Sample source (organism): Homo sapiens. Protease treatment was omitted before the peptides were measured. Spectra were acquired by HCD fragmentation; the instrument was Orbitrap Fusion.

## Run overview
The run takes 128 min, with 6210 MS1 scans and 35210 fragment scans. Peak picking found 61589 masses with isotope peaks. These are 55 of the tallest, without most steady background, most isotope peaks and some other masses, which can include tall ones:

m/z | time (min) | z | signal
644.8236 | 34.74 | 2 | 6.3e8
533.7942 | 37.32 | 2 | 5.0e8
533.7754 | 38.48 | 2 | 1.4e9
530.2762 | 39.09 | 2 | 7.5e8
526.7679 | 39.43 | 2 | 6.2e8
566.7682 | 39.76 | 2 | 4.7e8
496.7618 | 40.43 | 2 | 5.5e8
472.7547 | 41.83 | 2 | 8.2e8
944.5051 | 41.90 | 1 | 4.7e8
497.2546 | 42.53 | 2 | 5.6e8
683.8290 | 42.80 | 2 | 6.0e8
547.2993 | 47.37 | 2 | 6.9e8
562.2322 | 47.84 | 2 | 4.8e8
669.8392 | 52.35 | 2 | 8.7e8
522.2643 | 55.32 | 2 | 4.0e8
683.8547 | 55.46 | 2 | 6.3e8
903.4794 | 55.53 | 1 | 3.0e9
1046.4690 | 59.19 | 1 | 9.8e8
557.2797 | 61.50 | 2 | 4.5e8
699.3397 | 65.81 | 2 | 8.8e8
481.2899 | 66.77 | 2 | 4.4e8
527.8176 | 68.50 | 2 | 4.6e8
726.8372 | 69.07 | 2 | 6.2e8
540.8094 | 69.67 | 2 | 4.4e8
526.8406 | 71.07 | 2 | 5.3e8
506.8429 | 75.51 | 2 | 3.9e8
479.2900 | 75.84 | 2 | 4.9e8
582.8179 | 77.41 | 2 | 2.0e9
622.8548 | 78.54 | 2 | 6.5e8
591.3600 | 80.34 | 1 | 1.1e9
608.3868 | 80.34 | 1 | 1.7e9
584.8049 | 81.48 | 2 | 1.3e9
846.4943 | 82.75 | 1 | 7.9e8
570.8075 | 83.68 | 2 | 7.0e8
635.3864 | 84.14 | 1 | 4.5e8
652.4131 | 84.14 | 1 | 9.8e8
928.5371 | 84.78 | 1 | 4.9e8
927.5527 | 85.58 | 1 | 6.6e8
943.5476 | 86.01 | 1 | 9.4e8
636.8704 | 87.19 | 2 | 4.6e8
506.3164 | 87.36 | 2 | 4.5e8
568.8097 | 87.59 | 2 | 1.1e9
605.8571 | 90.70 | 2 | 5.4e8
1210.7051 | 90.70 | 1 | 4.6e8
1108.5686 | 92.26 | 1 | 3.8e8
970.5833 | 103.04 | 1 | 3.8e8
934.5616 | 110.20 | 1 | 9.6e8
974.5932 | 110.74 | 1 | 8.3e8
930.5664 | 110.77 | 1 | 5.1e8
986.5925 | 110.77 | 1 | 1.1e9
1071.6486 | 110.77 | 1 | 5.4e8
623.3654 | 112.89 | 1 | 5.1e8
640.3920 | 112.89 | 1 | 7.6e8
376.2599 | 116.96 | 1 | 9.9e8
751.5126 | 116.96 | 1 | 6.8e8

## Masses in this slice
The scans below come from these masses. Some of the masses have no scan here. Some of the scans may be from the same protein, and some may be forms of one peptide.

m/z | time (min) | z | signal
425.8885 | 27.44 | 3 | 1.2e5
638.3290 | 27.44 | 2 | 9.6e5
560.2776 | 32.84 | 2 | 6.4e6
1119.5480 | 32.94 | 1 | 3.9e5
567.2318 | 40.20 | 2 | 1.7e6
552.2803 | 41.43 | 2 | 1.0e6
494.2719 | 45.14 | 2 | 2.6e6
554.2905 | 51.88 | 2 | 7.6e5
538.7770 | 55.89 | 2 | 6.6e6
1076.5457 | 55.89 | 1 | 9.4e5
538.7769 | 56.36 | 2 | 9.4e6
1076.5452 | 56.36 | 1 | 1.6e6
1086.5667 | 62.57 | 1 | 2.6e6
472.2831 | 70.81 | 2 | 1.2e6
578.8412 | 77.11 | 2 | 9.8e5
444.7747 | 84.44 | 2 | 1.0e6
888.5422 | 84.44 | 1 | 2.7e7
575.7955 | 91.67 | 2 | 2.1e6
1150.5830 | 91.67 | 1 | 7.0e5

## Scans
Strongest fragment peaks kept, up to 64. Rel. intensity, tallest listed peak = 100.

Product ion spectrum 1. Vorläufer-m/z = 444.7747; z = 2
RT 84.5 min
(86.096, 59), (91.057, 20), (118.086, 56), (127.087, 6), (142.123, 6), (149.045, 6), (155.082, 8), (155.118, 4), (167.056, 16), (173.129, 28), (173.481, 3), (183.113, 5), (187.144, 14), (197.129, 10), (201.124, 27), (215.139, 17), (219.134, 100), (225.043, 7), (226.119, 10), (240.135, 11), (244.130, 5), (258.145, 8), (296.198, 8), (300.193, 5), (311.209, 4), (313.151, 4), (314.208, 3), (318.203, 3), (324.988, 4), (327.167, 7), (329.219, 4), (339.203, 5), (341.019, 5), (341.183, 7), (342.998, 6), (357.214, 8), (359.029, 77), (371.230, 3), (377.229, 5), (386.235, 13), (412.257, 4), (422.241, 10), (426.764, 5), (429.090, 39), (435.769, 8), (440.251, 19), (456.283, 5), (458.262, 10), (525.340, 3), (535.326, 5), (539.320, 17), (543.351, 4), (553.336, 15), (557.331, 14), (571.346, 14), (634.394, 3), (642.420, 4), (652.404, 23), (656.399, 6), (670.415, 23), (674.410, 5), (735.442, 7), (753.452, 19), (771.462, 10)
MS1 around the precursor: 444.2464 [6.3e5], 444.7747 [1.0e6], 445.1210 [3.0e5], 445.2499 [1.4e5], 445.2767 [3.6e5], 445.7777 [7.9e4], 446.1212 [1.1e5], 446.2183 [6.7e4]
Fragment matches:
118.086 y1 +V
219.134 y2 +T
318.203 y3 +V
674.410 y7
215.139 b2 +IT
314.208 b3 +V
371.230 b4 +G
458.262 b5 +S
571.346 b6 +L
670.415 b7 +V
771.462 b8 +T
201.124 y2-H2O
300.193 y3-H2O
557.331 y6-H2O
656.399 y7-H2O
197.129 b2-H2O
296.198 b3-H2O
440.251 b5-H2O
553.336 b6-H2O
652.404 b7-H2O
753.452 b8-H2O
187.144 a2
543.351 a6
642.420 a7
435.769 parent-H2O++
226.119 int(VGS-H2O)
240.135 int(TVG-H2O)
244.130 int(VGS)
258.145 int(TVG)
357.214 int(VGSL)
86.096 imm. L/I
Top hit: ITVGSLVTV (99%)
Source protein: Translocation protein SEC63 homolog (SEC63, Q9UGP8)

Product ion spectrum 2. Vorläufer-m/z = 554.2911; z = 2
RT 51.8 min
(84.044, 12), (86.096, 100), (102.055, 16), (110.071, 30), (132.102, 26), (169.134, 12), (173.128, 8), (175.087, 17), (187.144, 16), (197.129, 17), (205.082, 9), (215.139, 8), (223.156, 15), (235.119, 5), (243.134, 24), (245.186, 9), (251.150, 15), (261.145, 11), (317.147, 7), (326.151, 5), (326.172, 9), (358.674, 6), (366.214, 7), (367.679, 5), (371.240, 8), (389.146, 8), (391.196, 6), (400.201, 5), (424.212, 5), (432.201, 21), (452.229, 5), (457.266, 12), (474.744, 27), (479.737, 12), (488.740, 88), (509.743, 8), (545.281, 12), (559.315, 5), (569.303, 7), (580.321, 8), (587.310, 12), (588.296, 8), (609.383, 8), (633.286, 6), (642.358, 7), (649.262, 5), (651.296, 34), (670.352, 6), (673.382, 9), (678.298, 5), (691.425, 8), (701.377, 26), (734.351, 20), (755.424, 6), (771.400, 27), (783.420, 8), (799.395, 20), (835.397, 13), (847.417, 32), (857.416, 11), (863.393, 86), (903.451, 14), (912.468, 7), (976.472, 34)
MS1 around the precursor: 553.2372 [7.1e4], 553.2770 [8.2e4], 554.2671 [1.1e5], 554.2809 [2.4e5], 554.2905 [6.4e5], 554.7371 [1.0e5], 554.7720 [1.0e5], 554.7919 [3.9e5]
Fragment matches:
132.102 y1 +L
245.186 y2 +L
215.139 b2 +TL
371.240 b3 +R
587.310 b5 +ES
734.351 b6 +M[+15.9949]
367.679 b6++
863.393 b7 +E
432.201 b7++
976.472 b8 +L
488.740 b8++
457.266 y4-CH4SO
197.129 b2-H2O
569.303 b5-H2O
670.352 b6-CH4SO
358.674 b6-H2O++
799.395 b7-CH4SO
479.737 b8-H2O++
187.144 a2
835.397 a7
545.281 parent-H2O++
243.134 int(EL)
84.044 imm. E-H2O
86.096 imm. L/I
102.055 imm. E
Top hit: TLRESM[+15.9949]ELL (99%)
Source protein: Cytochrome P450 1B1 (CYP1B1, Q16678)

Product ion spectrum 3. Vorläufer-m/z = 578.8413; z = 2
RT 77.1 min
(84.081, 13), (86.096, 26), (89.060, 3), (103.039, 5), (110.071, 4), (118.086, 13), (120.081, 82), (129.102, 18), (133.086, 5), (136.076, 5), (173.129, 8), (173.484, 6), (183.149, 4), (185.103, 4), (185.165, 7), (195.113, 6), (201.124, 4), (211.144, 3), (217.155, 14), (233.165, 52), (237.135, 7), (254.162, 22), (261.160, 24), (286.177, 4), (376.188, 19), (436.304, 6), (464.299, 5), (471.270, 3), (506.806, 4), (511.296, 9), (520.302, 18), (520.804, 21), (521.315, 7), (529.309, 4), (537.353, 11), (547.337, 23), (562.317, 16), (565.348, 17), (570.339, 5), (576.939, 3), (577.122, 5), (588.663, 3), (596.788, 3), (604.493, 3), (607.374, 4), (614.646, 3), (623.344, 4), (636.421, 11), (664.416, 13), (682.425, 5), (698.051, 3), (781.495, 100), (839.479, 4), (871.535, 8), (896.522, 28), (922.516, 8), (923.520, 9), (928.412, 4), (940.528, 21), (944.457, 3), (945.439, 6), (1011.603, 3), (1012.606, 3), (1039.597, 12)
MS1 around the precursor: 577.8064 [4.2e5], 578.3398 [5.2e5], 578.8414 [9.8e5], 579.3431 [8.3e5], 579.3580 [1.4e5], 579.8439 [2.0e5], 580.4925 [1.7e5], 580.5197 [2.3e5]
Fragment matches:
118.086 y1 +V
217.155 y2 +V
781.495 y7
896.522 y8 +D
261.160 b2 +FL
376.188 b3 +D
839.479 b7
940.528 b8 +T
1039.597 b9 +V
520.302 b9++
922.516 b8-H2O
511.296 b9-H2O++
233.165 a2
1011.603 a9
173.129 int(TV-CO)
183.149 int(PL-CO)
201.124 int(TV)
211.144 int(PL)
254.162 int(PR)
464.299 int(PRPL)
565.348 int(PRPLT)
664.416 int(PRPLTV)
86.096 imm. L/I
120.081 imm. F
520.804 b9++ isotope
923.520 b8-H2O isotope
1012.606 a9 isotope
Top hit: FLDPRPLTVV (99%)
Source protein: Cytochrome P450 1B1 (CYP1B1, Q16678)

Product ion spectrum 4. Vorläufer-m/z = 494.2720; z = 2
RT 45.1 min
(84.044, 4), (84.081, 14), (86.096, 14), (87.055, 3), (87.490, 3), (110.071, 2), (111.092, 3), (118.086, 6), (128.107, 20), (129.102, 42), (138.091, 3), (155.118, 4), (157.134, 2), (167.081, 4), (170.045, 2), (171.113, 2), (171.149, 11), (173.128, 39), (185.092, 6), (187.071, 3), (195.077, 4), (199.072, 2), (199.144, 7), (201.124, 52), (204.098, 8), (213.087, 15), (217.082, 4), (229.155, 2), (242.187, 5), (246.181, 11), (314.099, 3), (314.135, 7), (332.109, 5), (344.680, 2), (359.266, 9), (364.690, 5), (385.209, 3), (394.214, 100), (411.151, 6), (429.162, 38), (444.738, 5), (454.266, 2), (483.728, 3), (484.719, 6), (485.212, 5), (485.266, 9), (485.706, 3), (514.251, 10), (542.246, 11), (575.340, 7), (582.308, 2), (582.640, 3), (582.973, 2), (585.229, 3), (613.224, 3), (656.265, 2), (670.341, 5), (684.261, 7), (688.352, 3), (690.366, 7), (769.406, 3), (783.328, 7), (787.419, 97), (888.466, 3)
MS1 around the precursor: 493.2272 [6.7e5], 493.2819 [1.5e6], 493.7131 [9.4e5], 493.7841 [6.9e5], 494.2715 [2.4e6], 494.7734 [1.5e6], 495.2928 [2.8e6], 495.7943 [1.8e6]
Fragment matches:
118.086 y1 +V
246.181 y2 +K
359.266 y3 +I
575.340 y5 +TD
690.366 y6 +D
787.419 y7 +P
394.214 y7++
888.466 y8 +T
444.738 y8++
201.124 b2 +VT
514.251 b5 +PDT
229.155 y2-NH3
769.406 y7-H2O
385.209 y7-H2O++
173.128 a2
485.266 parent-H2O++
185.092 int(PD-CO)
199.072 int(DT-H2O)
213.087 int(PD)
217.082 int(DT)
242.187 int(IK)
314.099 int(DTD-H2O)
314.135 int(TPD)
332.109 int(DTD)
429.162 int(PDTD)
542.246 int(PDTDI)
670.341 int(PDTDIK)
84.081 imm. K-NH3
86.096 imm. L/I
Top hit: VTPDTDIKV (99%)
Source protein: Nck-associated protein 1-like (NCKAP1L, P55160)

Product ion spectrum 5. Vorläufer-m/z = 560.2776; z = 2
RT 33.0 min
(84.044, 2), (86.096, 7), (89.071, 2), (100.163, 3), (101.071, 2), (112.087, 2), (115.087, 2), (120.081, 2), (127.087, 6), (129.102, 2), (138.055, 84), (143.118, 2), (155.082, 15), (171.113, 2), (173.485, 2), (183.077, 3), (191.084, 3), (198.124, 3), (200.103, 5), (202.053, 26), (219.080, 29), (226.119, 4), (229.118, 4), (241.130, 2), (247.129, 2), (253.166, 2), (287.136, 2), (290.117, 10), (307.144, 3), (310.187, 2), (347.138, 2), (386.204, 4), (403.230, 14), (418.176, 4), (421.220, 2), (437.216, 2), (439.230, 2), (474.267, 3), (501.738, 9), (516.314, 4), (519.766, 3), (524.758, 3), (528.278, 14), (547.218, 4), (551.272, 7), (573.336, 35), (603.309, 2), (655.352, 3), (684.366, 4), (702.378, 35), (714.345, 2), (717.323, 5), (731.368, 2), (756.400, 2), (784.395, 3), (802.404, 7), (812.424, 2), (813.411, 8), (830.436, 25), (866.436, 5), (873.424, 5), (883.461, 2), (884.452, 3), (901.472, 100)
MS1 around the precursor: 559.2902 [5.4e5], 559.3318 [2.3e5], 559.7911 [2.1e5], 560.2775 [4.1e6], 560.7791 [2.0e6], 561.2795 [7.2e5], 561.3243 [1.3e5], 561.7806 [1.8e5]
Fragment matches:
247.129 y2 +EV
403.230 y3 +R
516.314 y4 +L
573.336 y5 +G
702.378 y6 +E
830.436 y7 +Q
901.472 y8 +A
524.758 y9++ +M[+15.9949]
219.080 b2 +AM[+15.9949]
290.117 b3 +A
418.176 b4 +Q
547.218 b5 +E
717.323 b7 +GL
873.424 b8 +R
437.216 b8++
501.738 b9++ +E
229.118 y2-H2O
386.204 y3-NH3
684.366 y6-H2O
812.424 y7-H2O
813.411 y7-NH3
883.461 y8-H2O
884.452 y8-NH3
155.082 b2-CH4SO
226.119 b3-CH4SO
191.084 a2
528.278 parent-CH4SO++
551.272 parent-H2O++
143.118 int(GL-CO)
171.113 int(GL)
200.103 int(AQ)
347.138 int(M[+15.9949]AQ)
84.044 imm. E-H2O
86.096 imm. L/I
101.071 imm. Q
112.087 imm. R-NH3
Top hit: AM[+15.9949]AQEGLREV (99%)
Source protein: Nck-associated protein 1-like (NCKAP1L, P55160)

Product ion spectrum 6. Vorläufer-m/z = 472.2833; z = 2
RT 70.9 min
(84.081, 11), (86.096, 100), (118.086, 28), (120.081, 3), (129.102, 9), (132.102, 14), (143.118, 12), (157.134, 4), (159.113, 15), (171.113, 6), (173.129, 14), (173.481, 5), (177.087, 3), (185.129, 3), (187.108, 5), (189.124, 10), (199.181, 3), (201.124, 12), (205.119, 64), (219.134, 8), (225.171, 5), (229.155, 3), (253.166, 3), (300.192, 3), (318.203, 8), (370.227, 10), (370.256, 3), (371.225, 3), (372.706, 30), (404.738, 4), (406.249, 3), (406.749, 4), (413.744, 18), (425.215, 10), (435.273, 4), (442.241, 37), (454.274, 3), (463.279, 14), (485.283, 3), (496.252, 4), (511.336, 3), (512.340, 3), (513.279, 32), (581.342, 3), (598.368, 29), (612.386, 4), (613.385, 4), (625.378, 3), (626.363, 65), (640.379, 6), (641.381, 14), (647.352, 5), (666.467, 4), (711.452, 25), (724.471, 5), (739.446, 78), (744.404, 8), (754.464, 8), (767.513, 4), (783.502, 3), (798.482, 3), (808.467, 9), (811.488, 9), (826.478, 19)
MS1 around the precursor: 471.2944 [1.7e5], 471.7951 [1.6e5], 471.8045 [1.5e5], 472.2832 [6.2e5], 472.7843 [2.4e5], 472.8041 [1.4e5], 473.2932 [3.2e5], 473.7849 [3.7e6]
Fragment matches:
118.086 y1 +V
205.119 y2 +S
318.203 y3 +L
442.241 b4
513.279 b5 +A
626.363 b6 +I
739.446 b7 +L
370.227 b7++
826.478 b8 +S
413.744 b8++
187.108 y2-H2O
300.192 y3-H2O
253.166 b2-NH3
425.215 b4-NH3
496.252 b5-NH3
808.467 b8-H2O
404.738 b8-H2O++
485.283 a5
598.368 a6
711.452 a7
798.482 a8
463.279 parent-H2O++
143.118 int(LG-CO)
157.134 int(AI-CO)
171.113 int(LG)
173.129 int(LS-CO)
185.129 int(AI)
201.124 int(LS)
86.096 imm. L/I
Top hit: RLGDAILSV (99%)
Source protein: Beta-2-syntrophin (SNTB2, Q13425)

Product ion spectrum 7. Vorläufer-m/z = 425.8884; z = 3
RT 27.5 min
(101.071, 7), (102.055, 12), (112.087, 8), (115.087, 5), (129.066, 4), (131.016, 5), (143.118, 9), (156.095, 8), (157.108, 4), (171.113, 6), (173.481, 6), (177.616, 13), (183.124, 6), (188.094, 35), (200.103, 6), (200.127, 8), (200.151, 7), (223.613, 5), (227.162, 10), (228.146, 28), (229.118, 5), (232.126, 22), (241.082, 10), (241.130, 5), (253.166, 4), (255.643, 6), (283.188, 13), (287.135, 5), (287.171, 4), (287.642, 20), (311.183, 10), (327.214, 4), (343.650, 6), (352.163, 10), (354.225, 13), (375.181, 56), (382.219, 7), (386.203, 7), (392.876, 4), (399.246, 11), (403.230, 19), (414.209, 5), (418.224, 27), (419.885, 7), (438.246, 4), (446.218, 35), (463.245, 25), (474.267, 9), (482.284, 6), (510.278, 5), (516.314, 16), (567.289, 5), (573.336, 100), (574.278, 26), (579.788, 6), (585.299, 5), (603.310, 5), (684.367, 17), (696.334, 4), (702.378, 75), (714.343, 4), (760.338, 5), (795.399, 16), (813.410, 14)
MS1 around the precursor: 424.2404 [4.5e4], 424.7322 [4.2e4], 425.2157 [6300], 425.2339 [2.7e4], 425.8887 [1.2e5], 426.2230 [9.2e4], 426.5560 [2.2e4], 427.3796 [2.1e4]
Relative to scan 5, this peptide measures about 156.10 Da heavier. Shared peaks include scan 5's y3, y4, y5 and y6. Shifted by that mass, divided by the ion's charge: scan 5's b2 to 375.181 (b3 here), b3 to 446.218 (b4 here), b4 to 574.278 (b5 here), b9++ to 579.788 (b10++ here).
Fragment matches:
403.230 y3 +REV
516.314 y4 +L
573.336 y5 +G
287.171 y5++
702.378 y6 +E
228.146 b2 +RA
375.181 b3 +M[+15.9949]
188.094 b3++
446.218 b4 +A
223.613 b4++
574.278 b5 +Q
287.642 b5++
352.163 b6++ +E
760.338 b7 +G
579.788 b10++ +LRE
229.118 y2-H2O
386.203 y3-NH3
684.367 y6-H2O
813.410 y7-NH3
311.183 b3-CH4SO
382.219 b4-CH4SO
510.278 b5-CH4SO
343.650 b6-NH3++
200.151 a2
418.224 a4
419.885 parent-H2O+++
143.118 int(GL-CO)
171.113 int(GL)
200.103 int(AQ)
327.214 int(GLR)
101.071 imm. Q
102.055 imm. E
112.087 imm. R-NH3
Top hit: RAM[+15.9949]AQEGLREV (99%)
Source protein: Nck-associated protein 1-like (NCKAP1L, P55160)

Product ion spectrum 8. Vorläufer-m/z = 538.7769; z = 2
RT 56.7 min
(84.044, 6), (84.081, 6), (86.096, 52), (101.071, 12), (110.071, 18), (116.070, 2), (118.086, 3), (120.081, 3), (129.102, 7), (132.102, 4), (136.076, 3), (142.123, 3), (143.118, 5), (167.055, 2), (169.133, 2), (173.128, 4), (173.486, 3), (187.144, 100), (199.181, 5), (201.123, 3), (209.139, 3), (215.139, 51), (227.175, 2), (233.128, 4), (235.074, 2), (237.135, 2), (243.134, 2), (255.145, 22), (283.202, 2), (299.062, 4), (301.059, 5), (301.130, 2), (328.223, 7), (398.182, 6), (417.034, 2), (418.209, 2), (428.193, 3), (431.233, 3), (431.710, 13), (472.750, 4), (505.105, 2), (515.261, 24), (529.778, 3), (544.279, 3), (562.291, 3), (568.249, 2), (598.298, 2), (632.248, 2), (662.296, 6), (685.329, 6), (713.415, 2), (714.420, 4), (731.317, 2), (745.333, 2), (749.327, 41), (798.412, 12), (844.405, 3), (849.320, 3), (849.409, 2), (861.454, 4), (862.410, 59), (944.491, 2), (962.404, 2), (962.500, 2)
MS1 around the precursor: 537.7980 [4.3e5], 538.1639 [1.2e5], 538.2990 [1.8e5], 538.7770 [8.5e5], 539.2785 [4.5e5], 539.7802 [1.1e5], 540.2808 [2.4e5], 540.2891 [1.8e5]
Fragment matches:
118.086 y1 +V
255.145 y2 +H
418.209 y3 +Y
515.261 y4 +P
662.296 y5 +M[+15.9949]
749.327 y6 +S
862.410 y7 +I
431.710 y7++
215.139 b2 +TL
328.223 b3 +I
562.291 b5 +SM[+15.9949]
237.135 y2-H2O
598.298 y5-CH4SO
685.329 y6-CH4SO
731.317 y6-H2O
798.412 y7-CH4SO
844.405 y7-H2O
544.279 b5-H2O
187.144 a2
173.128 int(IS-CO)
199.181 int(LI-CO)
201.123 int(IS)
227.175 int(LI)
235.074 int(SM[+15.9949])
301.130 int(YH)
398.182 int(PYH)
86.096 imm. L/I
110.071 imm. H
136.076 imm. Y
Top hit: TLISM[+15.9949]PYHV (99%)
Source protein: Translocation protein SEC63 homolog (SEC63, Q9UGP8)

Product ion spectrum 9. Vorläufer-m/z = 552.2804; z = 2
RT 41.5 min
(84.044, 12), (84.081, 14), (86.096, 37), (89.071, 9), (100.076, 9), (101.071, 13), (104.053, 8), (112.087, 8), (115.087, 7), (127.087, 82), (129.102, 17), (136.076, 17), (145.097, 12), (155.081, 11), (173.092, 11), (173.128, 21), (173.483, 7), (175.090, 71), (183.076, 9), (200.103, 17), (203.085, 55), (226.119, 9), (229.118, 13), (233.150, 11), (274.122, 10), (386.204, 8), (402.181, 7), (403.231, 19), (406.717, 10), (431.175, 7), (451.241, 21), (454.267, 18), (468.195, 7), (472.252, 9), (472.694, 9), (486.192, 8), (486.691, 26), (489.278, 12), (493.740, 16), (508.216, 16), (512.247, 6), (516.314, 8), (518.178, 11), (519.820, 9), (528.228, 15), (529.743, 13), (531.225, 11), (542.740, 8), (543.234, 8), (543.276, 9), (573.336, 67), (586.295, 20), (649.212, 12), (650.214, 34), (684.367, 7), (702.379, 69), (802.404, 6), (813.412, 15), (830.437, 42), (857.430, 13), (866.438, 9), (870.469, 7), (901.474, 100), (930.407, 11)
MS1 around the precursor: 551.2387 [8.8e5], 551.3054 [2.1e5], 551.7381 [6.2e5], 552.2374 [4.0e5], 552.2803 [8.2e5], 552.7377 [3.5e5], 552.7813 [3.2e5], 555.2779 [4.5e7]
Against scan 5, this peptide measures about 15.99 Da lighter. The peaks in common include that scan's y3, y4, y5, y6, y7 and y8. Shifted by that mass: that scan's b2 to 203.085, b3 to 274.122, b4 to 402.181, b5 to 531.225, b8 to 857.430.
Fragment matches:
403.231 y3 +REV
516.314 y4 +L
573.336 y5 +G
702.379 y6 +E
830.437 y7 +Q
901.474 y8 +A
451.241 y8++
203.085 b2 +AM
274.122 b3 +A
402.181 b4 +Q
531.225 b5 +E
857.430 b8 +GLR
493.740 b9++ +E
100.076 y1-H2O
229.118 y2-H2O
386.204 y3-NH3
684.367 y6-H2O
813.412 y7-NH3
406.717 y7-H2O++
175.090 a2
543.276 parent-H2O++
200.103 int(AQ)
84.044 imm. E-H2O
86.096 imm. L/I
101.071 imm. Q
104.053 imm. M
112.087 imm. R-NH3
Top hit: AMAQEGLREV (99%)
Source protein: Nck-associated protein 1-like (NCKAP1L, P55160)

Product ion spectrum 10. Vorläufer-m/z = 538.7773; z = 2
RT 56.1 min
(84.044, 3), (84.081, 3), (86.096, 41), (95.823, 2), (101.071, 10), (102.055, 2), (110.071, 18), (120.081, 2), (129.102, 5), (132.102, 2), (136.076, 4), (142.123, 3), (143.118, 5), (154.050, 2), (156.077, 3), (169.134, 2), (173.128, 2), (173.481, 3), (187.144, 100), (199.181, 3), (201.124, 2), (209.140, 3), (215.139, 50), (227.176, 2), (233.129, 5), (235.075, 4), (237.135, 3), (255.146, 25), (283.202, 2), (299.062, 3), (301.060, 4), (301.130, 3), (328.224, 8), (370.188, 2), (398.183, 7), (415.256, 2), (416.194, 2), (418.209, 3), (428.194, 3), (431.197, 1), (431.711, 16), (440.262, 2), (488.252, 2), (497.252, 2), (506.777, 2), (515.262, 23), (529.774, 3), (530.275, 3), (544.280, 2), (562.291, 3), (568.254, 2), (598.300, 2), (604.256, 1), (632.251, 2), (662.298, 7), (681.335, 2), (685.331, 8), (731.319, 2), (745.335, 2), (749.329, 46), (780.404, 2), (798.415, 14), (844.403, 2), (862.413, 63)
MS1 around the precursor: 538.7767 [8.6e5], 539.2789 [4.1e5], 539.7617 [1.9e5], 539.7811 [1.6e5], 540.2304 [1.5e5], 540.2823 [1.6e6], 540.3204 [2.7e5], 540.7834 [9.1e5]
Same precursor as scan 8. Recurring here: that scan's b5, y2, y3, y4, y5, y6, y7 and y7++.
Fragment matches:
255.146 y2 +HV
418.209 y3 +Y
515.262 y4 +P
662.298 y5 +M[+15.9949]
749.329 y6 +S
862.413 y7 +I
431.711 y7++
488.252 y8++ +L
215.139 b2 +TL
328.224 b3 +I
415.256 b4 +S
562.291 b5 +M[+15.9949]
237.135 y2-H2O
497.252 y4-H2O
598.300 y5-CH4SO
685.331 y6-CH4SO
731.319 y6-H2O
798.415 y7-CH4SO
844.403 y7-H2O
544.280 b5-H2O
187.144 a2
506.777 parent-CH4SO++
529.774 parent-H2O++
173.128 int(IS-CO)
199.181 int(LI-CO)
201.124 int(IS)
227.176 int(LI)
235.075 int(SM[+15.9949])
301.130 int(YH)
398.183 int(PYH)
86.096 imm. L/I
110.071 imm. H
136.076 imm. Y
530.275 parent-H2O++ isotope
Top hit: TLISM[+15.9949]PYHV (99%)
Source protein: Translocation protein SEC63 homolog (SEC63, Q9UGP8)

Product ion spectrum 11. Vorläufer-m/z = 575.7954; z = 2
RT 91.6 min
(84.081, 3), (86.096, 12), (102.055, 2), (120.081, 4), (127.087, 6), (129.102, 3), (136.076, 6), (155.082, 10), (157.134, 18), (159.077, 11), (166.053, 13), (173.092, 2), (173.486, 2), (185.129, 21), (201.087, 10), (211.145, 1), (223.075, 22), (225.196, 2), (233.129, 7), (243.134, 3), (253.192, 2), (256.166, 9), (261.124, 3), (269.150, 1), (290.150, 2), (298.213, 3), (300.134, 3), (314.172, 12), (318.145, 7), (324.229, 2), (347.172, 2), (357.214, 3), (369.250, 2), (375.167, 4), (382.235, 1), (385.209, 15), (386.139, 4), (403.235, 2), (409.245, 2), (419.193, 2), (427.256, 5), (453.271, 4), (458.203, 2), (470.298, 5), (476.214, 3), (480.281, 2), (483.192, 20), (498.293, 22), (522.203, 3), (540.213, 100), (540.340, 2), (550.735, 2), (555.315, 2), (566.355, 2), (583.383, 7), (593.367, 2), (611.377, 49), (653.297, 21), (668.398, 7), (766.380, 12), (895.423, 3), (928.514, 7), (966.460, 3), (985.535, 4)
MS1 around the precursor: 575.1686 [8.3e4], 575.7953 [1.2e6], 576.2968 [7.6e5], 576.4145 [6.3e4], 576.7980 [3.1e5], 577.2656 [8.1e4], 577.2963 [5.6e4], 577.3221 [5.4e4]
Fragment matches:
166.053 y1 +M[+15.9949]
223.075 y2 +G
386.139 y3 +Y
483.192 y4 +P
540.213 y5 +G
653.297 y6 +L
766.380 y7 +L
895.423 y8 +E
966.460 y9 +A
185.129 b2 +AL
256.166 b3 +A
385.209 b4 +E
498.293 b5 +L
611.377 b6 +L
668.398 b7 +G
928.514 b9 +PY
985.535 b10 +G
159.077 y2-CH4SO
419.193 y4-CH4SO
476.214 y5-CH4SO
480.281 b5-H2O
593.367 b6-H2O
157.134 a2
357.214 a4
470.298 a5
583.383 a6
127.087 int(GP-CO)
155.082 int(GP)
173.092 int(AE-CO)
201.087 int(AE)
233.129 int(PY-CO)
243.134 int(EL)
261.124 int(PY)
314.172 int(LAE)
318.145 int(GPY)
375.167 int(GPYG)
427.256 int(LAEL)
86.096 imm. L/I
102.055 imm. E
136.076 imm. Y
Top hit: ALAELLGPYGM[+15.9949] (99%)
Source protein: Nck-associated protein 1-like (NCKAP1L, P55160)

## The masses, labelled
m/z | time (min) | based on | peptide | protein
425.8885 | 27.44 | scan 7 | RAM[+15.9949]AQEGLREV | NCKAP1L
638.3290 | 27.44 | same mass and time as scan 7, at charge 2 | RAM[+15.9949]AQEGLREV | NCKAP1L
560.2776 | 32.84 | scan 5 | AM[+15.9949]AQEGLREV | NCKAP1L
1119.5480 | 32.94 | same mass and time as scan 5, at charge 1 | AM[+15.9949]AQEGLREV | NCKAP1L
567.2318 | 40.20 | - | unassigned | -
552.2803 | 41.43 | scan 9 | AMAQEGLREV | NCKAP1L
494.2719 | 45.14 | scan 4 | VTPDTDIKV | NCKAP1L
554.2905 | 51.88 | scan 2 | TLRESM[+15.9949]ELL | CYP1B1
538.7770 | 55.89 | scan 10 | TLISM[+15.9949]PYHV | SEC63
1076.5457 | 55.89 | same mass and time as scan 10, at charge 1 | TLISM[+15.9949]PYHV | SEC63
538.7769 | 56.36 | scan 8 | TLISM[+15.9949]PYHV | SEC63
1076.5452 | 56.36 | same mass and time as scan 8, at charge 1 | TLISM[+15.9949]PYHV | SEC63
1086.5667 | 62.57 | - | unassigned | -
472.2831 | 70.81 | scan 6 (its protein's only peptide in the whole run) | RLGDAILSV | SNTB2 (rests on one peptide)
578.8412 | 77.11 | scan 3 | FLDPRPLTVV | CYP1B1
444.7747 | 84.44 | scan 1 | ITVGSLVTV | SEC63
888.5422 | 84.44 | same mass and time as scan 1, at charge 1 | ITVGSLVTV | SEC63
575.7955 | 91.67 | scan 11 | ALAELLGPYGM[+15.9949] | NCKAP1L
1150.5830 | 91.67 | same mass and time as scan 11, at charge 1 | ALAELLGPYGM[+15.9949] | NCKAP1L

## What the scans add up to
- Scans 1, 8 and 10: 2 peptides of Translocation protein SEC63 homolog (SEC63, Q9UGP8). These scans cover residues 462-470 and 662-670 of its 760 residues.
- Scans 2 and 3: 2 peptides of Cytochrome P450 1B1 (CYP1B1, Q16678). These scans cover residues 190-199 and 521-529 of its 543 residues.
- Scans 4, 5, 7, 9 and 11: 4 peptides of Nck-associated protein 1-like (NCKAP1L, P55160). These scans cover residues 839-849, 918-928 and 947-955 of its 1127 residues.